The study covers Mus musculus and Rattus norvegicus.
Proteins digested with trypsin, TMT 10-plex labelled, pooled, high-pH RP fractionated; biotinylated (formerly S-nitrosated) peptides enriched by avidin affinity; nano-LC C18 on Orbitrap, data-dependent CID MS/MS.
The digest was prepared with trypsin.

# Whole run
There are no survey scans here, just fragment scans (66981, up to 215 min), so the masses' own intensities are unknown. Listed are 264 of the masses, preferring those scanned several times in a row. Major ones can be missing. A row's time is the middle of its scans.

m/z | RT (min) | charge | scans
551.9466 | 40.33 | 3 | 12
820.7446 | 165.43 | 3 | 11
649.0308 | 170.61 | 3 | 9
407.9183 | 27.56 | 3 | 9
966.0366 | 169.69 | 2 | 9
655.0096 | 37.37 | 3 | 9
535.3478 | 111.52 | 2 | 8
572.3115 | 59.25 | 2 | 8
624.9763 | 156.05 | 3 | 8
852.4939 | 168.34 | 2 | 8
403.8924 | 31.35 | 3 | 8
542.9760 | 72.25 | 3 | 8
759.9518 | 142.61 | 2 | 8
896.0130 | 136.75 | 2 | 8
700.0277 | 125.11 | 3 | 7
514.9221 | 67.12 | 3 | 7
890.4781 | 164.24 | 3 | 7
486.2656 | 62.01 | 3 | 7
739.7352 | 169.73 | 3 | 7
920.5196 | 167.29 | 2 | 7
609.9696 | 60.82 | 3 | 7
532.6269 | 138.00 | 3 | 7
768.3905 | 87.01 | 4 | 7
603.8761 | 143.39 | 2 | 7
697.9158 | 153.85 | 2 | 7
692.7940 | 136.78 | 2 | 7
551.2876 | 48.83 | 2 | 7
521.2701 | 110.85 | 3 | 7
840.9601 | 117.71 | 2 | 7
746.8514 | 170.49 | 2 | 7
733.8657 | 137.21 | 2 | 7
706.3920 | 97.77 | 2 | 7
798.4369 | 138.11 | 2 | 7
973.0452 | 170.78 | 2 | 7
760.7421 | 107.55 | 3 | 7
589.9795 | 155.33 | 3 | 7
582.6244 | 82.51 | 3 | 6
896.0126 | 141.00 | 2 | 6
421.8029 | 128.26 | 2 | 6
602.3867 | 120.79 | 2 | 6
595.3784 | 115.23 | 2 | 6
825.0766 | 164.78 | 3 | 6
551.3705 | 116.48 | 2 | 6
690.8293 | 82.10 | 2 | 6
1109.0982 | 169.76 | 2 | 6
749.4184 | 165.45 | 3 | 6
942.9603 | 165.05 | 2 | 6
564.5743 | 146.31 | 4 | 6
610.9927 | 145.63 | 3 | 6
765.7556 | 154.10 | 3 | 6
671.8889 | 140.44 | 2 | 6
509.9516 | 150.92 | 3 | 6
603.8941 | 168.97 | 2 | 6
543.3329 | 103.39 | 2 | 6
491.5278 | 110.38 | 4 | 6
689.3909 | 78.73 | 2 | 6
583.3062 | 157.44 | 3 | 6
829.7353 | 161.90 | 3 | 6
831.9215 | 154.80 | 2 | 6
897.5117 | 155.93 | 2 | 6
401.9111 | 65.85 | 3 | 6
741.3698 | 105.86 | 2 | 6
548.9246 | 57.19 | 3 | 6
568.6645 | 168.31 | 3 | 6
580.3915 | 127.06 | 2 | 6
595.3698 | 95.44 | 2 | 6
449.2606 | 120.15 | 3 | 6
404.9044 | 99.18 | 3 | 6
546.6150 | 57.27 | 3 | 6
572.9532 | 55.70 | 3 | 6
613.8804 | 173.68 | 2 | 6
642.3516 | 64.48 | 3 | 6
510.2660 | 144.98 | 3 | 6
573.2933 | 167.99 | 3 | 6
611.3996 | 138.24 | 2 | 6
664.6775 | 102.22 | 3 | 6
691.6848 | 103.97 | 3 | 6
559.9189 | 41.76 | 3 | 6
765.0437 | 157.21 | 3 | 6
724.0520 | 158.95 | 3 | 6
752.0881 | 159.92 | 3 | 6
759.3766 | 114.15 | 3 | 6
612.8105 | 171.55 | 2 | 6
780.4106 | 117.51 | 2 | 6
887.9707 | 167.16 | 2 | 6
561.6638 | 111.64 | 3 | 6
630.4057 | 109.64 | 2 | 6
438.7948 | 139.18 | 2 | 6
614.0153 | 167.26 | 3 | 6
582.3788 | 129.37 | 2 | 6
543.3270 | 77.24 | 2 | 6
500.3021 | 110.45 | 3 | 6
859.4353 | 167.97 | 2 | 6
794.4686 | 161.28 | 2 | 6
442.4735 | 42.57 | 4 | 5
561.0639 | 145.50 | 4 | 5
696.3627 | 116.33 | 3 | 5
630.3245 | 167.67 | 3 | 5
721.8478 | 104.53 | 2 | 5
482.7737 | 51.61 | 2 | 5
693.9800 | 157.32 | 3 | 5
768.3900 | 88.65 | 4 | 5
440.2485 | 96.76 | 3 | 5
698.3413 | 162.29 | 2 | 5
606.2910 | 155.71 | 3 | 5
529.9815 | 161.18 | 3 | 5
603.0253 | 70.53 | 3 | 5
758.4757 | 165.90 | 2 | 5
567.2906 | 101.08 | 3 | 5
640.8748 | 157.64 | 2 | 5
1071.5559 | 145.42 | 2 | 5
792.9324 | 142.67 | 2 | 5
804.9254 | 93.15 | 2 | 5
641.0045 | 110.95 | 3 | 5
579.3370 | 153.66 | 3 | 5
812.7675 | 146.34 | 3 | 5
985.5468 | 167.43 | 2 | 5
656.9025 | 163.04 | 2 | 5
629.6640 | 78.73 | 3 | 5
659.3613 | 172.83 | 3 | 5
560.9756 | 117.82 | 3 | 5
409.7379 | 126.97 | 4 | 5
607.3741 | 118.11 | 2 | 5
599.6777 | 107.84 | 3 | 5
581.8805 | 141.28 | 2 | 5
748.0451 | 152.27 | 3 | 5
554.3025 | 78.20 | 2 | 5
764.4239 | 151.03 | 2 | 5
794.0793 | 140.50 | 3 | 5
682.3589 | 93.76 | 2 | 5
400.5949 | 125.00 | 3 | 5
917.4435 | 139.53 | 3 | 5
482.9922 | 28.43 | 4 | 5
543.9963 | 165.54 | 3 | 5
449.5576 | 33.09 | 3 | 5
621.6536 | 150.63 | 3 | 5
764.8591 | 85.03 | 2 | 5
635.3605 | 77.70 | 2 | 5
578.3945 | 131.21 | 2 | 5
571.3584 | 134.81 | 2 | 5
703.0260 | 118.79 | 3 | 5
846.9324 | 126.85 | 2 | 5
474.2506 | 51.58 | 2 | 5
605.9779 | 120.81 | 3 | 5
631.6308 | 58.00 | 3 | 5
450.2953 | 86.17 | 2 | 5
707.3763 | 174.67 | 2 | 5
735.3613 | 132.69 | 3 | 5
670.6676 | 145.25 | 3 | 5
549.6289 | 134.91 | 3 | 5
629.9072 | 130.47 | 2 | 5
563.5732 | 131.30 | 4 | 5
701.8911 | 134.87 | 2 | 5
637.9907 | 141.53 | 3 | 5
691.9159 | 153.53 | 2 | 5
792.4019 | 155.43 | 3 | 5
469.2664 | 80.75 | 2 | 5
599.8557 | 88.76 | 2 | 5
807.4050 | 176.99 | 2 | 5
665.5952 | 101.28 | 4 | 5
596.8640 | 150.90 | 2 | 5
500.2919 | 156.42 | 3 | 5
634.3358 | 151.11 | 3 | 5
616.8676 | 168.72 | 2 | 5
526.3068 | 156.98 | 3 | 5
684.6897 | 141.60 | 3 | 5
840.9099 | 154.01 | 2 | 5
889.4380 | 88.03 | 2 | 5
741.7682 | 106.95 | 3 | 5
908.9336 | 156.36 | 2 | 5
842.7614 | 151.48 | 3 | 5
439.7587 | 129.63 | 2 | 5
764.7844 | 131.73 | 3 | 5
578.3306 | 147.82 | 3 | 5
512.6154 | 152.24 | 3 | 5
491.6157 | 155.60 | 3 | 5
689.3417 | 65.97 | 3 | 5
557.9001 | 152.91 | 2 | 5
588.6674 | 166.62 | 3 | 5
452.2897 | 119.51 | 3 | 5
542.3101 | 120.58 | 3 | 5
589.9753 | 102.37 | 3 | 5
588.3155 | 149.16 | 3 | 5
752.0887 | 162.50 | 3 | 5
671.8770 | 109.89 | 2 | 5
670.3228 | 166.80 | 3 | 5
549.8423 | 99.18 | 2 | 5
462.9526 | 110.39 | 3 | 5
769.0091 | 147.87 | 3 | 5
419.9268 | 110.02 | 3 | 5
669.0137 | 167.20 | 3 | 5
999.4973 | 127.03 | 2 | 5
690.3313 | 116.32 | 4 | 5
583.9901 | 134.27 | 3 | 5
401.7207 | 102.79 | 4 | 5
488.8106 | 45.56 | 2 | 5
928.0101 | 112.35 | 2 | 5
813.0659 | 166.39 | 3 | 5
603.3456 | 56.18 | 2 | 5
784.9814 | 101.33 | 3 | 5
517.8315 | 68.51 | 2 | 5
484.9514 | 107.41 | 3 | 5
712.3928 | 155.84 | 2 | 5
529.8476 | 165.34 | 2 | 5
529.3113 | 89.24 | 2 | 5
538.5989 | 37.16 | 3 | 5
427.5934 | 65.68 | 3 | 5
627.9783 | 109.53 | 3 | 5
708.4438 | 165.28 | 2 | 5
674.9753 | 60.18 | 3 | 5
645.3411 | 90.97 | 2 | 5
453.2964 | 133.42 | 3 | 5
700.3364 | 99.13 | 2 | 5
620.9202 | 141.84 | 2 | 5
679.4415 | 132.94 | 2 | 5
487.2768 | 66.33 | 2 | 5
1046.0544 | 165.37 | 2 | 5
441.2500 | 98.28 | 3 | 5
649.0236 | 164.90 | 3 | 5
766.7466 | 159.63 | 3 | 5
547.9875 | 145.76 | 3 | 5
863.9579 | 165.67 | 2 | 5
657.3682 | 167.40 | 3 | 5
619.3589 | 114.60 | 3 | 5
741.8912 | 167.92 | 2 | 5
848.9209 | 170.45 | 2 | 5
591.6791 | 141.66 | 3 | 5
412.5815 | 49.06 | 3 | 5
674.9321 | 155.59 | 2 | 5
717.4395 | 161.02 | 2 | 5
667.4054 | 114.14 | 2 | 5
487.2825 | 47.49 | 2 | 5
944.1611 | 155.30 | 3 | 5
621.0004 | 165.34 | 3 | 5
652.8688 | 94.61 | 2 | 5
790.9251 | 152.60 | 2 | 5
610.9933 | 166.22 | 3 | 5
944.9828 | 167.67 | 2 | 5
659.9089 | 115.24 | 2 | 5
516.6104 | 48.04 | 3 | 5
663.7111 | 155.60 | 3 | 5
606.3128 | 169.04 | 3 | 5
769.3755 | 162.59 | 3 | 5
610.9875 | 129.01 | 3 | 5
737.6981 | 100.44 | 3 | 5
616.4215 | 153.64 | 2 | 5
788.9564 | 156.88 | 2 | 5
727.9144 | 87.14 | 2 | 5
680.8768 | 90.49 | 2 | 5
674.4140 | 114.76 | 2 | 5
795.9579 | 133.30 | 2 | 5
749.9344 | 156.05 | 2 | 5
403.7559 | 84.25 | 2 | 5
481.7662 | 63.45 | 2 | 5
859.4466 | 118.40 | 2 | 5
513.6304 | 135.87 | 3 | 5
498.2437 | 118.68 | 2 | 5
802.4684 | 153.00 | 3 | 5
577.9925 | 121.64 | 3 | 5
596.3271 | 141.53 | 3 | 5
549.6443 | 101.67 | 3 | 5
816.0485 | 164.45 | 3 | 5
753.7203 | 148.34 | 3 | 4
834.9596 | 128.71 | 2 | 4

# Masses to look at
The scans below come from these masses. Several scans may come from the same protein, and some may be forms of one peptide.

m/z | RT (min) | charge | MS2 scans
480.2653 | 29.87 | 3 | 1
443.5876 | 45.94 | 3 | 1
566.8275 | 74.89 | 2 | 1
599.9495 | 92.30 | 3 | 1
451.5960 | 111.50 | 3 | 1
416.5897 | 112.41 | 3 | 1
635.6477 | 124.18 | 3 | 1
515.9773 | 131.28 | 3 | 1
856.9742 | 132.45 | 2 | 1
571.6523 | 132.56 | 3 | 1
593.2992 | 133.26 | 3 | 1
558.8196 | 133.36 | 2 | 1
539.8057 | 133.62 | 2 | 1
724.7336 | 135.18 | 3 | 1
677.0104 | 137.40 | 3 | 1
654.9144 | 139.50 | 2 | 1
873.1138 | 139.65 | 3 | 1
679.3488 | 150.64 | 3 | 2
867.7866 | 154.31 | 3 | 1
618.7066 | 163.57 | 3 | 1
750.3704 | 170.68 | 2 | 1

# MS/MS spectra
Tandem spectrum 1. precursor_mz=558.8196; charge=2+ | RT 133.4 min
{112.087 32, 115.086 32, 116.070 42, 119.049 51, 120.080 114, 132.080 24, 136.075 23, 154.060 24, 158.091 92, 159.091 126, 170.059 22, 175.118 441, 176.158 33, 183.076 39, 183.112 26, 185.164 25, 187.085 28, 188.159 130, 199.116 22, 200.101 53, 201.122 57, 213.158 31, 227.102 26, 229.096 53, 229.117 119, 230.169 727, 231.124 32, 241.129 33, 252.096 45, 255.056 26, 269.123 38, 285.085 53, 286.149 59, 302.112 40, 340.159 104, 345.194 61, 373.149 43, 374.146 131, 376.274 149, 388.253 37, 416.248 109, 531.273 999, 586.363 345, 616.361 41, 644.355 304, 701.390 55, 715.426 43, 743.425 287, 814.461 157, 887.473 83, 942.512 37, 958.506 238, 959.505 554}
Top hit: [TMT6plex]-WDIVAQR
Confidence: firm, 99%
Lower-ranked matches: n/a
Protein: 2'-5'-oligoadenylate synthase-like protein 1 (Oasl, G3V645, Rattus norvegicus) (or a close relative)
Assignments: 531.273 (b2); 230.169 (intact tag); 175.118 (y1); 586.363 (y5); 644.355 (b3); 743.425 (b4); 814.461 (b5); 159.091 (W immonium); 229.117 (internal DI); 416.248 (b1); 158.091 (y1-NH3); 286.149 (y2-NH3); 201.122 (internal DI-CO); 701.390 (y6); 200.101 (internal AQ); 715.426 (a4); 616.361 (a3); 388.253 (a1); 942.512 (b6); 112.087 (R-NH3 immonium); 213.158 (internal IV); 185.164 (internal IV-CO)

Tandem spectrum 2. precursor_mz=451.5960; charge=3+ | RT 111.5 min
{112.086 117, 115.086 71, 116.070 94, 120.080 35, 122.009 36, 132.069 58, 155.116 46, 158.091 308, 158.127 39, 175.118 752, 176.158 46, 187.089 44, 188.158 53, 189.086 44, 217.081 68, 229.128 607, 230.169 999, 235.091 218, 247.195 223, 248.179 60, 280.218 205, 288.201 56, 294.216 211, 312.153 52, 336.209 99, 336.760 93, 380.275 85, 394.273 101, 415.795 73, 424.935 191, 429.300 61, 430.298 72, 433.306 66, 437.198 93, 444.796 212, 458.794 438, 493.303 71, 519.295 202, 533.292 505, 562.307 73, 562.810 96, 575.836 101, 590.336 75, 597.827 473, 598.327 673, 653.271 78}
Top hit: [TMT6plex]-K[TMT6plex]LSEC[Methylthio]LR
Confidence: firm, 98%
Lower-ranked matches: n/a
Protein: Apoptosis regulator BAX (Bax, Q63690, Rattus norvegicus)
Assignments: 230.169 (intact tag); 175.118 (y1); 533.292 (b5²⁺); 458.794 (b4²⁺); 158.091 (y1-NH3); 294.216 (b1²⁺); 112.086 (R-NH3 immonium); 394.273 (b3²⁺); 437.198 (y3); 653.271 (y5); 288.201 (y2)

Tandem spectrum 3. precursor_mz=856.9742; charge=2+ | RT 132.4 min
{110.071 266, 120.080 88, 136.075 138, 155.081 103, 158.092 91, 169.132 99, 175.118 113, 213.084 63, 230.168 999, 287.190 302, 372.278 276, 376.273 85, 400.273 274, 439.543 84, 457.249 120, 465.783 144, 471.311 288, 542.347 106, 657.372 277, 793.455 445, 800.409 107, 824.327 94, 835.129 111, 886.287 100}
Top hit: [TMT6plex]-GIAADSTNALLPANR
Confidence: firm, 99%
Lower-ranked matches: n/a
Protein: RNA polymerase II-associated protein 3 (Rpap3, Q68FQ7, Rattus norvegicus)
Assignments: 230.168 (intact tag); 287.190 (b1); 471.311 (b3); 657.372 (b5); 372.278 (a2); 400.273 (b2); 457.249 (y4); 175.118 (y1); 542.347 (b4); 158.092 (y1-NH3)

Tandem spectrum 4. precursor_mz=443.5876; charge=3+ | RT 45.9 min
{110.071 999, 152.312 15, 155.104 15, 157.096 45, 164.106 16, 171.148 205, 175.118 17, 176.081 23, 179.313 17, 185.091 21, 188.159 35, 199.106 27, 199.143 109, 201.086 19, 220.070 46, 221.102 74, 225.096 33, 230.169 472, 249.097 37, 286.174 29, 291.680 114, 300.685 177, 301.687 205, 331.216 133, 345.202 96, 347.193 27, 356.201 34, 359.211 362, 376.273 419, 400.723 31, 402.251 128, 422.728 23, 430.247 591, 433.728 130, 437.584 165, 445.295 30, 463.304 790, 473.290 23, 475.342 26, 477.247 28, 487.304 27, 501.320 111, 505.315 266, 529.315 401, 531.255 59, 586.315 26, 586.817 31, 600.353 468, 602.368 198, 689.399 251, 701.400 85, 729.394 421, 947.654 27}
Top hit: [TMT6plex]-EAVAEHSK[TMT6plex]
Confidence: firm, 99%
Lower-ranked matches: n/a
Protein: Prolyl endopeptidase-like (Prepl, Q5HZA6, Rattus norvegicus)
Assignments: 110.071 (H immonium); 463.304 (y2); 430.247 (b2); 230.169 (intact tag); 600.353 (b4); 729.394 (b5); 376.273 (y1); 529.315 (b3); 359.211 (b1); 300.685 (y3²⁺); 437.584 (precursor-H2O³⁺); 331.216 (a1); 433.728 (b6²⁺); 402.251 (a2); 291.680 (y3-H2O²⁺); 501.320 (a3); 701.400 (a5); 356.201 (y4-H2O²⁺); 225.096 (internal HS); 400.723 (y5²⁺); 445.295 (y2-H2O); 477.247 (b7²⁺); 201.086 (internal AE)

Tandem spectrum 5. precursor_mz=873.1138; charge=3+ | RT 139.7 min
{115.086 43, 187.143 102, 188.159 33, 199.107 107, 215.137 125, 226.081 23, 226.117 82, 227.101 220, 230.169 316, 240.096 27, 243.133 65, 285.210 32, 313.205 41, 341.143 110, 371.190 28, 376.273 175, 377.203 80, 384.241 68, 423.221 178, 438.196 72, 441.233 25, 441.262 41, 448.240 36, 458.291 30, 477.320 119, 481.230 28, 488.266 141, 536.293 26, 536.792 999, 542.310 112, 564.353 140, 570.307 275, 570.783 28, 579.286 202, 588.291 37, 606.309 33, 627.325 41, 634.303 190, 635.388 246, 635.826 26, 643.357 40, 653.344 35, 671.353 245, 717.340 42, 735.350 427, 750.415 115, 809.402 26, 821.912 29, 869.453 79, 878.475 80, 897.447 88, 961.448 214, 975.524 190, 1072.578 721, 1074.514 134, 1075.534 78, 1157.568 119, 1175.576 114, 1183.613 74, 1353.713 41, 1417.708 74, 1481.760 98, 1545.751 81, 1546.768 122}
Top hit: [TMT6plex]-M[Oxidation]AGETPELTLEQPPQDASTK[TMT6plex]
Confidence: firm, 99%
Lower-ranked matches: n/a
Protein: Apoptosis regulator BAX (Bax, Q63690, Rattus norvegicus)
Assignments: 536.792 (y8²⁺); 1072.578 (y8); 735.350 (b5); 230.169 (intact tag); 570.307 (b4-CH4SO); 635.388 (y4); 671.353 (b5-CH4SO); 227.101 (internal PE); 961.448 (b7); 634.303 (b4); 975.524 (y7); 376.273 (y1); 488.266 (y7²⁺); 564.353 (y3); 215.137 (internal LT); 1546.768 (b12+i); 1157.568 (b9-H2O); 477.320 (y2); 750.415 (y5); 1175.576 (b9); 341.143 (internal PQD); 199.107 (internal TP); 187.143 (internal LT-CO); 1481.760 (b12-CH4SO); 897.447 (b7-CH4SO); 226.117 (internal QP); 1545.751 (b12); 878.475 (y6); 377.203 (b1); 1183.613 (y9-NH3); 1417.708 (b11); 438.196 (internal PPQD); 384.241 (b2-CH4SO); 243.133 (internal EL); 717.340 (b5-H2O); 441.262 (b3-CH4SO); 448.240 (b2); 606.309 (a4); 371.190 (internal LEQ); 441.233 (internal TPEL)

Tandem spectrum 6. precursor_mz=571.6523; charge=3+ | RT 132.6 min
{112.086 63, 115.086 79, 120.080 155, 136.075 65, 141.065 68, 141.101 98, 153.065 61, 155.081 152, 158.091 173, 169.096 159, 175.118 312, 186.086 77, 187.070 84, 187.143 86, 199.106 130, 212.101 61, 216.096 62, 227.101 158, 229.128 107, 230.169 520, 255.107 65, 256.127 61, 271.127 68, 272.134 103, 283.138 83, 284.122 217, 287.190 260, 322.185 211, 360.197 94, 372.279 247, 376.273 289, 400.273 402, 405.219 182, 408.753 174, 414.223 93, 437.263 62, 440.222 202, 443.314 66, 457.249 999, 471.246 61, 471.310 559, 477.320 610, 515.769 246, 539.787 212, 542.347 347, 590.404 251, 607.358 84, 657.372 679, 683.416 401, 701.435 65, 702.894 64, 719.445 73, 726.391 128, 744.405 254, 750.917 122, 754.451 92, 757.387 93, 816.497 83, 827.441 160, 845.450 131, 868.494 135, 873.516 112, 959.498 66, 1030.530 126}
Same neutral mass as scan 3, at another charge and at about the same time. Recurring here: scan 3's b1, b2, b3, b4, b5, y1 and y4.
Top hit: [TMT6plex]-GIAADSTNALLPANR
Confidence: firm, 99%
Lower-ranked matches: n/a
Protein: RNA polymerase II-associated protein 3 (Rpap3, Q68FQ7, Rattus norvegicus)
Assignments: 457.249 (y4); 657.372 (b5); 471.310 (b3); 230.169 (intact tag); 400.273 (b2); 683.416 (y6); 542.347 (b4); 175.118 (y1); 287.190 (b1); 744.405 (b6); 372.279 (a2); 440.222 (y4-NH3); 158.091 (y1-NH3); 827.441 (b7-H2O); 169.096 (internal PA); 868.494 (y8); 845.450 (b7); 726.391 (b6-H2O); 1030.530 (b9); 229.128 (y4²⁺); 272.134 (y2-NH3); 141.101 (internal PA-CO); 360.197 (y3); 754.451 (y7); 187.070 (internal AD); 283.138 (internal PAN); 186.086 (internal NA); 443.314 (a3); 959.498 (b8); 112.086 (R-NH3 immonium); 216.096 (internal TN)

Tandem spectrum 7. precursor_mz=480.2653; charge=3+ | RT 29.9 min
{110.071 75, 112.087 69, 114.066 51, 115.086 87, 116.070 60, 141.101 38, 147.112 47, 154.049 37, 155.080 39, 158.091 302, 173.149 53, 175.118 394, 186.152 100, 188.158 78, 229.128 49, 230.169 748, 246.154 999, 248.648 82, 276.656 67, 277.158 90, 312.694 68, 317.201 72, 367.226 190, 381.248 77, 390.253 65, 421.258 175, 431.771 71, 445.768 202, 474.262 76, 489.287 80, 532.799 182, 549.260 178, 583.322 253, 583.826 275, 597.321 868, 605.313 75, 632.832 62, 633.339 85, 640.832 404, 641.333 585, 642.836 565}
Top hit: [TMT6plex]-SSK[TMT6plex]ESSEAR
Confidence: firm, 99%
Lower-ranked matches: n/a
Protein: Cytochrome b-c1 complex subunit Rieske, mitochondrial (Uqcrfs1, P20788, Rattus norvegicus)
Assignments: 246.154 (y2); 597.321 (b7²⁺); 230.169 (intact tag); 175.118 (y1); 158.091 (y1-NH3); 445.768 (b4²⁺); 532.799 (b6²⁺); 549.260 (y5); 489.287 (b5²⁺); 381.248 (b3²⁺); 474.262 (precursor-H2O³⁺); 317.201 (b1); 112.087 (R-NH3 immonium); 229.128 (y2-NH3)

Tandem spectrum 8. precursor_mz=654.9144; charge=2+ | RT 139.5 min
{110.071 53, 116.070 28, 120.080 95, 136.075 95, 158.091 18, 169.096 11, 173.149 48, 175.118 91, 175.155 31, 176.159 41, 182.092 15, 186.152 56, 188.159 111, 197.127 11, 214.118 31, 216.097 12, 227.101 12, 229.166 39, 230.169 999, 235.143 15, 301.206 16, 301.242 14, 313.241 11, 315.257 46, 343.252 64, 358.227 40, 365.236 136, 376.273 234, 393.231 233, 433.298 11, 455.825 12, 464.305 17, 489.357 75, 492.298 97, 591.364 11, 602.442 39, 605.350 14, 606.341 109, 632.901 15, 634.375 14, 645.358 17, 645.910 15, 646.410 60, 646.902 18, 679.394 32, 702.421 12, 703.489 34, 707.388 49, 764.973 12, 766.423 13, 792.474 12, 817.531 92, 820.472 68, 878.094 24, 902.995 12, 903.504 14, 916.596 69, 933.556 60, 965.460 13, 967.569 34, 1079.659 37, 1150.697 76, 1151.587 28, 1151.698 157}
Top hit: [TMT6plex]-YVNTLLK[TMT6plex]
Confidence: firm, 99%
Lower-ranked matches: n/a
Protein: Importin-13 (Ipo13, Q8K0C1, Mus musculus)
Assignments: 230.169 (intact tag); 376.273 (y1); 393.231 (b1); 365.236 (a1); 606.341 (b3); 492.298 (b2); 136.075 (Y immonium); 817.531 (y5); 489.357 (y2); 916.596 (y6); 820.472 (b5); 933.556 (b6); 707.388 (b4); 602.442 (y3); 703.489 (y4); 679.394 (a4); 464.305 (a2); 645.910 (precursor-H2O²⁺); 792.474 (a5)

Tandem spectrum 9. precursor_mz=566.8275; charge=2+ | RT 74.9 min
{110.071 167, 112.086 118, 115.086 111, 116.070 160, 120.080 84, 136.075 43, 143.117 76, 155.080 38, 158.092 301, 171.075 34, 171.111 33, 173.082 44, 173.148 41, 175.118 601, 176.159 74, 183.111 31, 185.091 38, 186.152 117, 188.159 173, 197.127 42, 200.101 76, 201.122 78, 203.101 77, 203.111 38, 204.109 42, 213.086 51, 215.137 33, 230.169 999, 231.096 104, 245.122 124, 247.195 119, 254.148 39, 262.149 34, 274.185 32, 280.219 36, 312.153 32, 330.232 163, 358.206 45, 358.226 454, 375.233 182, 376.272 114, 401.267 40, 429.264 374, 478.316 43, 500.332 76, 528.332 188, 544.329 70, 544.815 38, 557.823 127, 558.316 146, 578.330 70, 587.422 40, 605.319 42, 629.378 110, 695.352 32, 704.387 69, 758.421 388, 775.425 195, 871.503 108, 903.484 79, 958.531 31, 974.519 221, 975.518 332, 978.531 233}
Top hit: [TMT6plex]-QAVTELSR
Confidence: firm, 99%
Lower-ranked matches: n/a
Protein: RNA polymerase II-associated protein 3 (Rpap3, Q68FQ7, Rattus norvegicus)
Assignments: 230.169 (intact tag); 175.118 (y1); 358.226 (b1); 758.421 (b5); 429.264 (b2); 158.092 (y1-NH3); 775.425 (y7); 528.332 (b3); 375.233 (y3); 330.232 (a1); 558.316 (precursor-NH3²⁺); 557.823 (precursor-H2O²⁺); 245.122 (y2-NH3); 112.086 (R-NH3 immonium); 629.378 (b4); 871.503 (b6); 231.096 (internal TE); 201.122 (internal VT); 203.101 (internal TE-CO); 500.332 (a3); 143.117 (internal AV-CO); 704.387 (y6); 213.086 (internal TE-H2O); 358.206 (y3-NH3); 605.319 (y5); 401.267 (a2); 262.149 (y2); 171.111 (internal AV); 183.111 (internal VT-H2O); 958.531 (b7)

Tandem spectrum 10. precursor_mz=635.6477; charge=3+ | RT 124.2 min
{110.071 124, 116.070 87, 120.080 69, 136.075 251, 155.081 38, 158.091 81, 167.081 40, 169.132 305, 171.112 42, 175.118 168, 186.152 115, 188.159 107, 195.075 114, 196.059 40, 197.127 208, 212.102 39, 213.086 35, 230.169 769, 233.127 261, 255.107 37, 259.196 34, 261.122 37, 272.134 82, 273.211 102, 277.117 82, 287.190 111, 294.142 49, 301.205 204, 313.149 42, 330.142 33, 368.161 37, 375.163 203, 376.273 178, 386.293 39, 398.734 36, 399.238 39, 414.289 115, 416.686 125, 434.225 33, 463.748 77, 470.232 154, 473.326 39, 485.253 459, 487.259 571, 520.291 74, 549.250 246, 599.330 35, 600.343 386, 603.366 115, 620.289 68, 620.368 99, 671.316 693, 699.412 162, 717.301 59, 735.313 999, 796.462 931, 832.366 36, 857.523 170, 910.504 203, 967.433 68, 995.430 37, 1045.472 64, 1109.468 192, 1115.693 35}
Top hit: [TMT6plex]-GM[Oxidation]DADPYNPVLPTNR
Confidence: firm, 99%
Lower-ranked matches: n/a
Protein: RNA polymerase II-associated protein 3 (Rpap3, Q68FQ7, Rattus norvegicus)
Assignments: 735.313 (b5); 796.462 (y7); 230.169 (intact tag); 671.316 (b5-CH4SO); 487.259 (y4); 485.253 (b3-CH4SO); 600.343 (y5); 169.132 (internal PV-CO); 233.127 (internal PY-CO); 136.075 (Y immonium); 549.250 (b3); 197.127 (internal PV); 375.163 (internal PYN); 910.504 (y8); 1109.468 (b8); 175.118 (y1); 699.412 (y6); 470.232 (y4-NH3); 287.190 (b1); 272.134 (y2-NH3); 158.091 (y1-NH3); 620.289 (b4); 967.433 (a7); 1045.472 (b8-CH4SO); 717.301 (b5-H2O); 313.149 (internal PTN); 212.102 (internal NP); 261.122 (internal PY); 995.430 (b7); 398.734 (y7²⁺); 832.366 (b6); 213.086 (internal DP); 259.196 (a1); 434.225 (b2)

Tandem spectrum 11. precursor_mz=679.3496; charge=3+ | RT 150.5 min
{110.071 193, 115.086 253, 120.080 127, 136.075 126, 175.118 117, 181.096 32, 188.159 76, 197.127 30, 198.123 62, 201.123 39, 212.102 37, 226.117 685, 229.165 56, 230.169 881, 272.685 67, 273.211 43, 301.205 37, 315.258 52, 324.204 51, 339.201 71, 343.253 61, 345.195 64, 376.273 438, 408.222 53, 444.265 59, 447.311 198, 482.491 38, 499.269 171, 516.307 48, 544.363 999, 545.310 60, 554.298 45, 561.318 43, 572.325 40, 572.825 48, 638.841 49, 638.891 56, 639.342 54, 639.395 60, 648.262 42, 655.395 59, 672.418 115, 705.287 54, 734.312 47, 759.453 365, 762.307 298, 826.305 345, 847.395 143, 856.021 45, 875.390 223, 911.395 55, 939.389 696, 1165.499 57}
Top hit: [TMT6plex]-M[Oxidation]ADC[Methylthio]GGLPQISQPAK[TMT6plex]
Confidence: firm, 99%
Lower-ranked matches: n/a
Protein: Protein NDRG1 (Ndrg1, Q6JE36, Rattus norvegicus)
Assignments: 544.363 (y3); 230.169 (intact tag); 939.389 (b7); 226.117 (internal PQ); 376.273 (y1); 759.453 (y5); 826.305 (b6); 762.307 (b6-CH4SO); 875.390 (b7-CH4SO); 447.311 (y2); 499.269 (b3-CH4SO); 672.418 (y4); 339.201 (internal LPQ); 272.685 (y3²⁺); 198.123 (internal PQ-CO); 655.395 (y4-NH3); 911.395 (a7); 705.287 (b5-CH4SO); 648.262 (b4-CH4SO); 201.123 (internal IS)

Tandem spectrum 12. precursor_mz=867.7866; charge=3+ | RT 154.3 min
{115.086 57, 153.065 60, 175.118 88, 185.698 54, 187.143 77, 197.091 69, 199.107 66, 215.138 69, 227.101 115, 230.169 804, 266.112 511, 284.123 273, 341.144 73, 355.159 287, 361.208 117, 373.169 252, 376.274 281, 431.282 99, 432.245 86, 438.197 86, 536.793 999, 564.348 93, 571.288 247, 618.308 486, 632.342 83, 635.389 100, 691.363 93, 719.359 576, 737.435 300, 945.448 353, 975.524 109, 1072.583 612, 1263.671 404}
Relative to scan 5, this peptide measures about 15.98 Da lighter. The peaks in common include that scan's y1, y3, y4, y7, y8 and y8²⁺. Shifted by that mass: scan 5's b4 to 618.308, b5 to 719.359, b7 to 945.448.
Top hit: [TMT6plex]-MAGETPELTLEQPPQDASTK[TMT6plex]
Confidence: firm, 99%
Lower-ranked matches: n/a
Protein: Apoptosis regulator BAX (Bax, Q63690, Rattus norvegicus)
Assignments: 536.793 (y8²⁺); 230.169 (intact tag); 1072.583 (y8); 719.359 (b5); 618.308 (b4); 945.448 (b7); 355.159 (internal EQP); 376.274 (y1); 361.208 (b1); 227.101 (internal PE); 975.524 (y7); 635.389 (y4); 564.348 (y3); 691.363 (a5); 432.245 (b2); 438.197 (internal PPQD); 187.143 (internal LT-CO); 341.144 (internal PQD); 215.138 (internal LT); 199.107 (internal TP)

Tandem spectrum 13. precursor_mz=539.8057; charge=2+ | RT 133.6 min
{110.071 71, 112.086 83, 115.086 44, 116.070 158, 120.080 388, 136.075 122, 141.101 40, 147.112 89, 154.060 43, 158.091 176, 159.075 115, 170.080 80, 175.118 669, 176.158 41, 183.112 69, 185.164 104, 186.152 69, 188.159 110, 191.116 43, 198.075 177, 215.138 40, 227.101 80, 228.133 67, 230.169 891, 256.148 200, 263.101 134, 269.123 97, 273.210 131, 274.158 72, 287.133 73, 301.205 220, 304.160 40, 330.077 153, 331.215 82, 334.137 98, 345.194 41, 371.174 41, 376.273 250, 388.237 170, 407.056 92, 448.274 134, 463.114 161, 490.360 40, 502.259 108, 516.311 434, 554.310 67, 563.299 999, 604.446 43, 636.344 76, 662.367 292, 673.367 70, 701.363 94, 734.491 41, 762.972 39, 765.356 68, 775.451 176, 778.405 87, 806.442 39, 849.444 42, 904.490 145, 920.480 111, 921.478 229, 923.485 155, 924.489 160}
Top hit: [TMT6plex]-AFDVLER
Confidence: firm, 98%
Lower-ranked matches: n/a
Protein: Intraflagellar transport protein 56 (Ift56, Q5U2N8, Rattus norvegicus)
Assignments: 563.299 (b3); 230.169 (intact tag); 175.118 (y1); 516.311 (y4); 120.080 (F immonium); 662.367 (b4); 301.205 (b1); 158.091 (y1-NH3); 775.451 (b5); 904.490 (b6); 448.274 (b2); 263.101 (internal FD); 273.210 (a1); 778.405 (y6); 112.086 (R-NH3 immonium); 287.133 (y2-NH3); 304.160 (y2)

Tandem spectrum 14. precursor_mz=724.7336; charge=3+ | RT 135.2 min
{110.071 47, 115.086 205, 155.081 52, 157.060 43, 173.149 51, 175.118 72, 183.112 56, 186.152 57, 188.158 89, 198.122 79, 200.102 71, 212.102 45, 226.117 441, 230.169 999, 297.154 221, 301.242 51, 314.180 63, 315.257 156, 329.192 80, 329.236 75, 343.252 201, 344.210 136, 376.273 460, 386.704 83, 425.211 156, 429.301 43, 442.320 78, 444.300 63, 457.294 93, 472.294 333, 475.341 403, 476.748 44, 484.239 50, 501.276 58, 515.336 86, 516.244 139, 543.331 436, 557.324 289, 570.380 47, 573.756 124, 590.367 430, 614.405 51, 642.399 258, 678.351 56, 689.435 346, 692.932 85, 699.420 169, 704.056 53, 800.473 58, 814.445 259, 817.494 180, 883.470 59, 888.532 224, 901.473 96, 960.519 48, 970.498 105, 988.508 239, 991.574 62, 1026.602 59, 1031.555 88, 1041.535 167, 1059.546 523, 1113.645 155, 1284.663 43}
Top hit: [TMT6plex]-IEAVGDSSAPQAQVDVK[TMT6plex]
Confidence: firm, 99%
Lower-ranked matches: n/a
Protein: RNA polymerase II-associated protein 3 (Rpap3, Q68FQ7, Rattus norvegicus)
Assignments: 230.169 (intact tag); 1059.546 (b9); 376.273 (y1); 226.117 (internal PQ); 543.331 (b3); 590.367 (y3); 475.341 (y2); 689.435 (y4); 472.294 (b2); 557.324 (y8²⁺); 814.445 (b6); 642.399 (b4); 988.508 (b8); 888.532 (y6); 297.154 (internal APQ); 343.252 (b1); 817.494 (y5); 699.420 (b5); 1041.535 (b9-H2O); 425.211 (internal PQAQ); 315.257 (a1); 1113.645 (y8); 970.498 (b8-H2O); 901.473 (b7); 1031.555 (a9); 515.336 (a3); 198.122 (internal PQ-CO); 200.102 (internal QA); 444.300 (a2); 883.470 (b7-H2O); 800.473 (y5-NH3); 614.405 (a4); 960.519 (a8); 1284.663 (b11)

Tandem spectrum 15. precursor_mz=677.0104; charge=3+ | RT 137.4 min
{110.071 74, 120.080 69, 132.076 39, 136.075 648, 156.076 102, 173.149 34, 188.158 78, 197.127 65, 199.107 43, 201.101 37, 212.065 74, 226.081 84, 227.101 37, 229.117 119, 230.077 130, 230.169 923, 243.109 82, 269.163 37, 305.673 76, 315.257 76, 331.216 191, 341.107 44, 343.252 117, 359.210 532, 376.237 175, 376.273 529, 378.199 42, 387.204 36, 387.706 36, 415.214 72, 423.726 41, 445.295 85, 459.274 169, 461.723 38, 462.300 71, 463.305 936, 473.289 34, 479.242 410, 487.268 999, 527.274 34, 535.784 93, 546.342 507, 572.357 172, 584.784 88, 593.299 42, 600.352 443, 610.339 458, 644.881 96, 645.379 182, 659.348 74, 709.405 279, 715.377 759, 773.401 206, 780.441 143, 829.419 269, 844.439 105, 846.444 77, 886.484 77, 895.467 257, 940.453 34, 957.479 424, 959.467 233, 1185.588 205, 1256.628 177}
Top hit: [TMT6plex]-EQLDNQLDAYM[Oxidation]SK[TMT6plex]
Confidence: firm, 99%
Lower-ranked matches: n/a
Protein: Chromatin target of PRMT1 protein (Chtop, Q498T2, Rattus norvegicus)
Assignments: 487.268 (b2); 463.305 (y2); 230.169 (intact tag); 715.377 (b4); 136.075 (Y immonium); 359.210 (b1); 376.273 (y1); 546.342 (y3-CH4SO); 610.339 (y3); 600.352 (b3); 957.479 (b6); 709.405 (y4-CH4SO); 829.419 (b5); 895.467 (y6-CH4SO); 959.467 (y6); 773.401 (y4); 1185.588 (b8); 331.216 (a1); 1256.628 (b9); 572.357 (a3); 459.274 (a2); 780.441 (y5-CH4SO); 230.077 (internal DN); 229.117 (internal LD); 844.439 (y5); 445.295 (y2-H2O); 243.109 (internal NQ); 305.673 (y3²⁺); 378.199 (y4-H2O²⁺); 387.706 (y4²⁺+i); 387.204 (y4²⁺); 940.453 (b6-NH3)

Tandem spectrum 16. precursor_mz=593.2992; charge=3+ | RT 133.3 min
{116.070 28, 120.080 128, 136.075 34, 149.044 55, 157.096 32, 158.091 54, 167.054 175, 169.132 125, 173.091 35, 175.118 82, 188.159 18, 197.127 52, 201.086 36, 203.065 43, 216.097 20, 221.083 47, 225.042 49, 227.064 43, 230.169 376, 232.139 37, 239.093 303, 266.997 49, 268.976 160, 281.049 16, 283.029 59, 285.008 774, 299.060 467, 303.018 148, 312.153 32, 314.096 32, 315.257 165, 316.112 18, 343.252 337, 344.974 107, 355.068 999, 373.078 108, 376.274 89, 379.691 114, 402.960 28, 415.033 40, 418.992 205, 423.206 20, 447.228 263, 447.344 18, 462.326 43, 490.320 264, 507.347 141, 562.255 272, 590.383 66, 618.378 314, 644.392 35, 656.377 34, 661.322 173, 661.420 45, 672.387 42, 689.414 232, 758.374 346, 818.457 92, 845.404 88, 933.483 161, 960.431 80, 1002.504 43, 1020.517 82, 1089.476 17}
Top hit: [TMT6plex]-LFQAEDSPVDSQGR
Confidence: firm, 99%
Lower-ranked matches: n/a
Protein: Importin-13 (Ipo13, Q8K0C1, Mus musculus)
Assignments: 230.169 (intact tag); 758.374 (y7); 343.252 (b1); 618.378 (b3); 562.255 (y5); 490.320 (b2); 447.228 (y4); 689.414 (b4); 661.322 (y6); 315.257 (a1); 933.483 (b6); 120.080 (F immonium); 169.132 (internal PV-CO); 379.691 (y7²⁺); 818.457 (b5); 845.404 (y8); 1020.517 (b7); 175.118 (y1); 960.431 (y9); 590.383 (a3); 158.091 (y1-NH3); 197.127 (internal PV); 661.420 (a4); 1002.504 (b7-H2O); 462.326 (a2); 203.065 (internal DS); 672.387 (b4-NH3); 232.139 (y2); 201.086 (internal AE); 173.091 (internal AE-CO); 312.153 (internal PVD); 423.206 (y8²⁺); 216.097 (internal SQ); 316.112 (internal AED); 1089.476 (y10)

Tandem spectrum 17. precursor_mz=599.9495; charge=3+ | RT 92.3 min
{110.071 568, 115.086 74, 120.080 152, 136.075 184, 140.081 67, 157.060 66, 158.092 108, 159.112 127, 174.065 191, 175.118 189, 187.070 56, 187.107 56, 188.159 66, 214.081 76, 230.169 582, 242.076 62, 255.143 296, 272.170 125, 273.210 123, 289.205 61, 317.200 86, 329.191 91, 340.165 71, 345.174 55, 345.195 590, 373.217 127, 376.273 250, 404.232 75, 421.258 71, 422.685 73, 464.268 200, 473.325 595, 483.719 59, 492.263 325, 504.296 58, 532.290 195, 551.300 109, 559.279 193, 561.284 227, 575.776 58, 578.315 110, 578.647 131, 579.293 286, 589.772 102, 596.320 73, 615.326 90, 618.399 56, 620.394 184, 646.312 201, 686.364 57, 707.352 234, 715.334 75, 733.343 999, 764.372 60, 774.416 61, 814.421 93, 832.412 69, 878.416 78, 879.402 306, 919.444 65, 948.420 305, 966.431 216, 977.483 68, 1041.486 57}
Top hit: [TMT6plex]-DFSQGDSVSSGETPR
Confidence: firm, 99%
Lower-ranked matches: n/a
Protein: RNA polymerase II-associated protein 3 (Rpap3, Q68FQ7, Rattus norvegicus)
Assignments: 733.343 (y7); 345.195 (b1); 230.169 (intact tag); 492.263 (b2); 879.402 (b6); 948.420 (b7-H2O); 255.143 (y2-NH3); 579.293 (b3); 707.352 (b4); 561.284 (b3-H2O); 966.431 (b7); 646.312 (y6); 464.268 (a2); 559.279 (y5); 175.118 (y1); 120.080 (F immonium); 159.112 (internal SV-CO); 373.217 (y3); 272.170 (y2); 551.300 (a3); 158.092 (y1-NH3); 317.200 (a1); 715.334 (y7-H2O); 832.412 (y8); 919.444 (y9); 764.372 (b5); 187.070 (internal GE); 187.107 (internal SV)

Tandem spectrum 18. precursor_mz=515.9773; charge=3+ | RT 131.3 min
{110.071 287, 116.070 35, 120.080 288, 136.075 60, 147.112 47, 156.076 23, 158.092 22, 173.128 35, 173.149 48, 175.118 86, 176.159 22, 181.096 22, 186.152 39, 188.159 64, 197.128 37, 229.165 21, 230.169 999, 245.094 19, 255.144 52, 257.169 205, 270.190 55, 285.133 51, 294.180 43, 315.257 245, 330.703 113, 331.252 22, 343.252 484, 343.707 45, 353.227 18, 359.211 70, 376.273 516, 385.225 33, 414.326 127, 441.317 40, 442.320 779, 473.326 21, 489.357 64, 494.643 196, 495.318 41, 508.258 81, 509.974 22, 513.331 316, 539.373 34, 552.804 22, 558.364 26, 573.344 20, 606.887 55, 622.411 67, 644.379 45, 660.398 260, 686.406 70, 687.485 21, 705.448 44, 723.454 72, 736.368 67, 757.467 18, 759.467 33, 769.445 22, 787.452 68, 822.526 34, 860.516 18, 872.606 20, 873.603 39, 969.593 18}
Top hit: [TMT6plex]-LVPM[Oxidation]TVFHK[TMT6plex]
Confidence: firm, 99%
Lower-ranked matches: n/a
Protein: Prolyl endopeptidase-like (Prepl, Q5HZA6, Rattus norvegicus)
Assignments: 230.169 (intact tag); 442.320 (b2); 376.273 (y1); 343.252 (b1); 513.331 (y2); 120.080 (F immonium); 110.071 (H immonium); 660.398 (y3); 315.257 (a1); 257.169 (y2²⁺); 494.643 (precursor-CH4SO³⁺); 414.326 (a2); 330.703 (y3²⁺); 723.454 (b5-CH4SO); 686.406 (b4); 787.452 (b5); 622.411 (b4-CH4SO); 285.133 (internal FH); 495.318 (y2-H2O); 197.128 (internal VP); 539.373 (b3); 822.526 (b6-CH4SO); 759.467 (y4); 769.445 (b5-H2O); 509.974 (precursor-H2O³⁺); 552.804 (y7²⁺); 245.094 (internal PM[Oxidation]); 860.516 (y5); 969.593 (b7-CH4SO)

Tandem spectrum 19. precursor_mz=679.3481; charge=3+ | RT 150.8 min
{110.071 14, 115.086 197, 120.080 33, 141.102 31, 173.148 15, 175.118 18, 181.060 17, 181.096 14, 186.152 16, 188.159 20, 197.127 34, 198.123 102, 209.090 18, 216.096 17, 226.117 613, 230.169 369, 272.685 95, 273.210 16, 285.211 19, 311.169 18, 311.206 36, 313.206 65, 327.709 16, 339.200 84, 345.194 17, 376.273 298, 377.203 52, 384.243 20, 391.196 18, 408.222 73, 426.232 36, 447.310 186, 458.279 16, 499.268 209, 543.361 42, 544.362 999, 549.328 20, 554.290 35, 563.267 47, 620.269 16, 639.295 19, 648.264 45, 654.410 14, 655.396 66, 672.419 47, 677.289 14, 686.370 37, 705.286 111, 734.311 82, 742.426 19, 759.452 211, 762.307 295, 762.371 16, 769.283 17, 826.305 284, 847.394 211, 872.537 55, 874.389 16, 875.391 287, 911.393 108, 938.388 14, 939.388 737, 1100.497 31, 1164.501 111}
Same precursor as scan 11 and at about the same time. The peaks in common include scan 11's b6, b7, y1, y2, y3, y3²⁺, y4 and y5.
Top hit: [TMT6plex]-M[Oxidation]ADC[Methylthio]GGLPQISQPAK[TMT6plex]
Confidence: firm, 99%
Lower-ranked matches: n/a
Protein: Protein NDRG1 (Ndrg1, Q6JE36, Rattus norvegicus)
Assignments: 544.362 (y3); 939.388 (b7); 226.117 (internal PQ); 230.169 (intact tag); 376.273 (y1); 762.307 (b6-CH4SO); 875.391 (b7-CH4SO); 826.305 (b6); 759.452 (y5); 499.268 (b3-CH4SO); 447.310 (y2); 705.286 (b5-CH4SO); 1164.501 (b9); 911.393 (a7); 198.123 (internal PQ-CO); 272.685 (y3²⁺); 339.200 (internal LPQ); 655.396 (y4-NH3); 872.537 (y6); 377.203 (b1); 672.419 (y4); 563.267 (b3); 648.264 (b4-CH4SO); 426.232 (internal PQIS); 554.290 (internal PQISQ); 1100.497 (b9-CH4SO); 384.243 (b2-CH4SO); 549.328 (y8²⁺); 742.426 (y5-NH3); 216.096 (internal SQ); 769.283 (b5); 654.410 (y4-H2O)

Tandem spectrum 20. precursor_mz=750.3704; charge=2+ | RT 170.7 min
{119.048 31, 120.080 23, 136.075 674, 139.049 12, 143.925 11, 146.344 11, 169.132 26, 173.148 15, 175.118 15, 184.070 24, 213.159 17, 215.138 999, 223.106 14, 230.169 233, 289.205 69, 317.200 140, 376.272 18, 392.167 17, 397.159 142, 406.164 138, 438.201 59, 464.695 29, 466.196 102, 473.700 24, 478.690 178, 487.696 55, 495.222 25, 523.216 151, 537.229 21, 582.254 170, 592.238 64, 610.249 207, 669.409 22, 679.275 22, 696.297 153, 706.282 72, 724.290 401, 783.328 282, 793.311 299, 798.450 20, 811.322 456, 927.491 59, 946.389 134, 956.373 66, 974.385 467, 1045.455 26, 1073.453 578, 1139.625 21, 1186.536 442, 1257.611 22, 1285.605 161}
Top hit: [TMT6plex]-SC[Methylthio]GSNSYVLVPV
Confidence: firm, 99%
Lower-ranked matches: n/a
Protein: Fractalkine (Cx3cl1, O55145, Rattus norvegicus)
Assignments: 215.138 (y2); 136.075 (Y immonium); 1073.453 (b8); 974.385 (b7); 811.322 (b6); 1186.536 (b9); 724.290 (b5); 793.311 (b6-H2O); 783.328 (a6); 230.169 (intact tag); 610.249 (b4); 582.254 (a4); 1285.605 (b10); 696.297 (a5); 523.216 (b3); 317.200 (b1); 946.389 (a7); 466.196 (b2); 706.282 (b5-H2O); 289.205 (a1); 956.373 (b7-H2O); 592.238 (b4-H2O); 438.201 (a2); 1045.455 (a8); 495.222 (a3); 1257.611 (a10); 213.159 (internal VL)

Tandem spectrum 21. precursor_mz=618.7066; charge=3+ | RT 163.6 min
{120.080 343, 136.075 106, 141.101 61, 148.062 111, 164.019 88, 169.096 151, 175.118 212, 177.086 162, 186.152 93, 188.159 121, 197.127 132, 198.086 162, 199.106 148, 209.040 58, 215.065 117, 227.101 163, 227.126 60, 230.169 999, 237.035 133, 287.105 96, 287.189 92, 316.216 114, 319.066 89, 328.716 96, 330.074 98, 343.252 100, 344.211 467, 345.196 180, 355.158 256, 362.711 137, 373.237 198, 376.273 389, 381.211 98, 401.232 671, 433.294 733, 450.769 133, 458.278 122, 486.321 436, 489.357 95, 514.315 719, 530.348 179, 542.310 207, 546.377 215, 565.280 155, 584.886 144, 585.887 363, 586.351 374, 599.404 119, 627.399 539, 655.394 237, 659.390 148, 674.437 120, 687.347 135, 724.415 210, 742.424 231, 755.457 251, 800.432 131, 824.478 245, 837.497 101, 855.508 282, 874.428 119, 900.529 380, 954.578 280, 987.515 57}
Top hit: [TMT6plex]-NPTISLVPEQIGK[TMT6plex]
Confidence: firm, 99%
Lower-ranked matches: n/a
Protein: TOM1-like protein 1 (Tom1l1, F1LM81, Rattus norvegicus)
Assignments: 230.169 (intact tag); 433.294 (y2); 514.315 (a3); 627.399 (a4); 344.211 (b1); 376.273 (y1); 900.529 (y6); 855.508 (b6); 954.578 (b7); 355.158 (internal PEQ); 655.394 (b4); 742.424 (b5); 546.377 (y3); 724.415 (b5-H2O); 542.310 (b3); 450.769 (y6²⁺); 674.437 (y4); 316.216 (a1); 837.497 (b6-H2O)

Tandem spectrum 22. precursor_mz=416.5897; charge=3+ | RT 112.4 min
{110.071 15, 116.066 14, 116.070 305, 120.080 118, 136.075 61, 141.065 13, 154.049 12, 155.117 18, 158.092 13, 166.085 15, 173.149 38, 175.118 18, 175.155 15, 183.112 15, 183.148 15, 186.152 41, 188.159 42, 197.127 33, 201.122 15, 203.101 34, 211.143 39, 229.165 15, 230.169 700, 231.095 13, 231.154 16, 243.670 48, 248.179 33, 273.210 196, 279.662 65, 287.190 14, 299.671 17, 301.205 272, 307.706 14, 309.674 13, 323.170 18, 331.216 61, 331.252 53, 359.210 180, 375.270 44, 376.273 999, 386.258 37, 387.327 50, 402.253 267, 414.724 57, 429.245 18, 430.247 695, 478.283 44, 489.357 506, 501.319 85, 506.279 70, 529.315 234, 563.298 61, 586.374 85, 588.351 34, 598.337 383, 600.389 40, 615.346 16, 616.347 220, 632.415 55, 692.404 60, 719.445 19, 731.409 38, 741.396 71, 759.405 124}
Top hit: [TMT6plex]-AEVETLK[TMT6plex]
Confidence: tentative, 60%
Lower-ranked matches: n/a
Protein: Centromere protein F (Cenpf, E9PT83, Rattus norvegicus), if the peptide is right
Assignments: 376.273 (y1); 230.169 (intact tag); 430.247 (b2); 489.357 (y2); 301.205 (b1); 402.253 (a2); 529.315 (b3); 273.210 (a1); 759.405 (b5); 501.319 (a3); 741.396 (b5-H2O); 731.409 (a5); 203.101 (internal ET-CO); 719.445 (y4); 287.190 (y3-NH3²⁺); 231.095 (internal ET)

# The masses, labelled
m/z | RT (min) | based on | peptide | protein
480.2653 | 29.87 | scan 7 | [TMT6plex]-SSK[TMT6plex]ESSEAR | Uqcrfs1
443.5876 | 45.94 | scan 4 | [TMT6plex]-EAVAEHSK[TMT6plex] | Prepl
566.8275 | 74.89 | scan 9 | [TMT6plex]-QAVTELSR | Rpap3
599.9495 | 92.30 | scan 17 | [TMT6plex]-DFSQGDSVSSGETPR | Rpap3
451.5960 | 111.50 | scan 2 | [TMT6plex]-K[TMT6plex]LSEC[Methylthio]LR | Bax
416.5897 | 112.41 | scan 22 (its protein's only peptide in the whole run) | [TMT6plex]-AEVETLK[TMT6plex] (uncertain) | Cenpf, if the peptide is right (rests on one peptide)
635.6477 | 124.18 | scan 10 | [TMT6plex]-GM[Oxidation]DADPYNPVLPTNR | Rpap3
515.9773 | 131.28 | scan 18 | [TMT6plex]-LVPM[Oxidation]TVFHK[TMT6plex] | Prepl
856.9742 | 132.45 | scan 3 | [TMT6plex]-GIAADSTNALLPANR | Rpap3
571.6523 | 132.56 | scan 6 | [TMT6plex]-GIAADSTNALLPANR | Rpap3
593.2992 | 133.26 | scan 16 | [TMT6plex]-LFQAEDSPVDSQGR | Ipo13
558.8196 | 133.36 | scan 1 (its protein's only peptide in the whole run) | [TMT6plex]-WDIVAQR | Oasl (or a close relative) (rests on one peptide)
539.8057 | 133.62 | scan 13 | [TMT6plex]-AFDVLER | Ift56
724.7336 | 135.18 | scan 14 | [TMT6plex]-IEAVGDSSAPQAQVDVK[TMT6plex] | Rpap3
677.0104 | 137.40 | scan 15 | [TMT6plex]-EQLDNQLDAYM[Oxidation]SK[TMT6plex] | Chtop
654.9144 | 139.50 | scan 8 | [TMT6plex]-YVNTLLK[TMT6plex] | Ipo13
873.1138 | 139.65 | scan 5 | [TMT6plex]-M[Oxidation]AGETPELTLEQPPQDASTK[TMT6plex] | Bax
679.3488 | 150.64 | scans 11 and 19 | [TMT6plex]-M[Oxidation]ADC[Methylthio]GGLPQISQPAK[TMT6plex] | Ndrg1
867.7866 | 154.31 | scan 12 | [TMT6plex]-MAGETPELTLEQPPQDASTK[TMT6plex] | Bax
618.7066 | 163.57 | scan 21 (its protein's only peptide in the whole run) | [TMT6plex]-NPTISLVPEQIGK[TMT6plex] | Tom1l1 (rests on one peptide)
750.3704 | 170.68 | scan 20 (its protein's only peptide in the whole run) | [TMT6plex]-SC[Methylthio]GSNSYVLVPV | Cx3cl1 (rests on one peptide)

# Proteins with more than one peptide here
- Scans 2, 5 and 12: 2 peptides of Apoptosis regulator BAX (Bax, Q63690, Rattus norvegicus). These scans cover residues 38-64 of its 192 residues.
- Scans 3, 6, 9, 10, 14 and 17: 5 peptides of RNA polymerase II-associated protein 3 (Rpap3, Q68FQ7, Rattus norvegicus). These scans cover residues 159-173, 308-322, 385-392, 472-486 and 492-508 of its 659 residues.
- Scans 4 and 18: 2 peptides of Prolyl endopeptidase-like (Prepl, Q5HZA6, Rattus norvegicus). These scans cover residues 454-462 and 661-668 of its 726 residues.
- Scans 8 and 16: 2 peptides of Importin-13 (Ipo13, Q8K0C1, Mus musculus). These scans cover residues 149-162 and 275-281 of its 963 residues.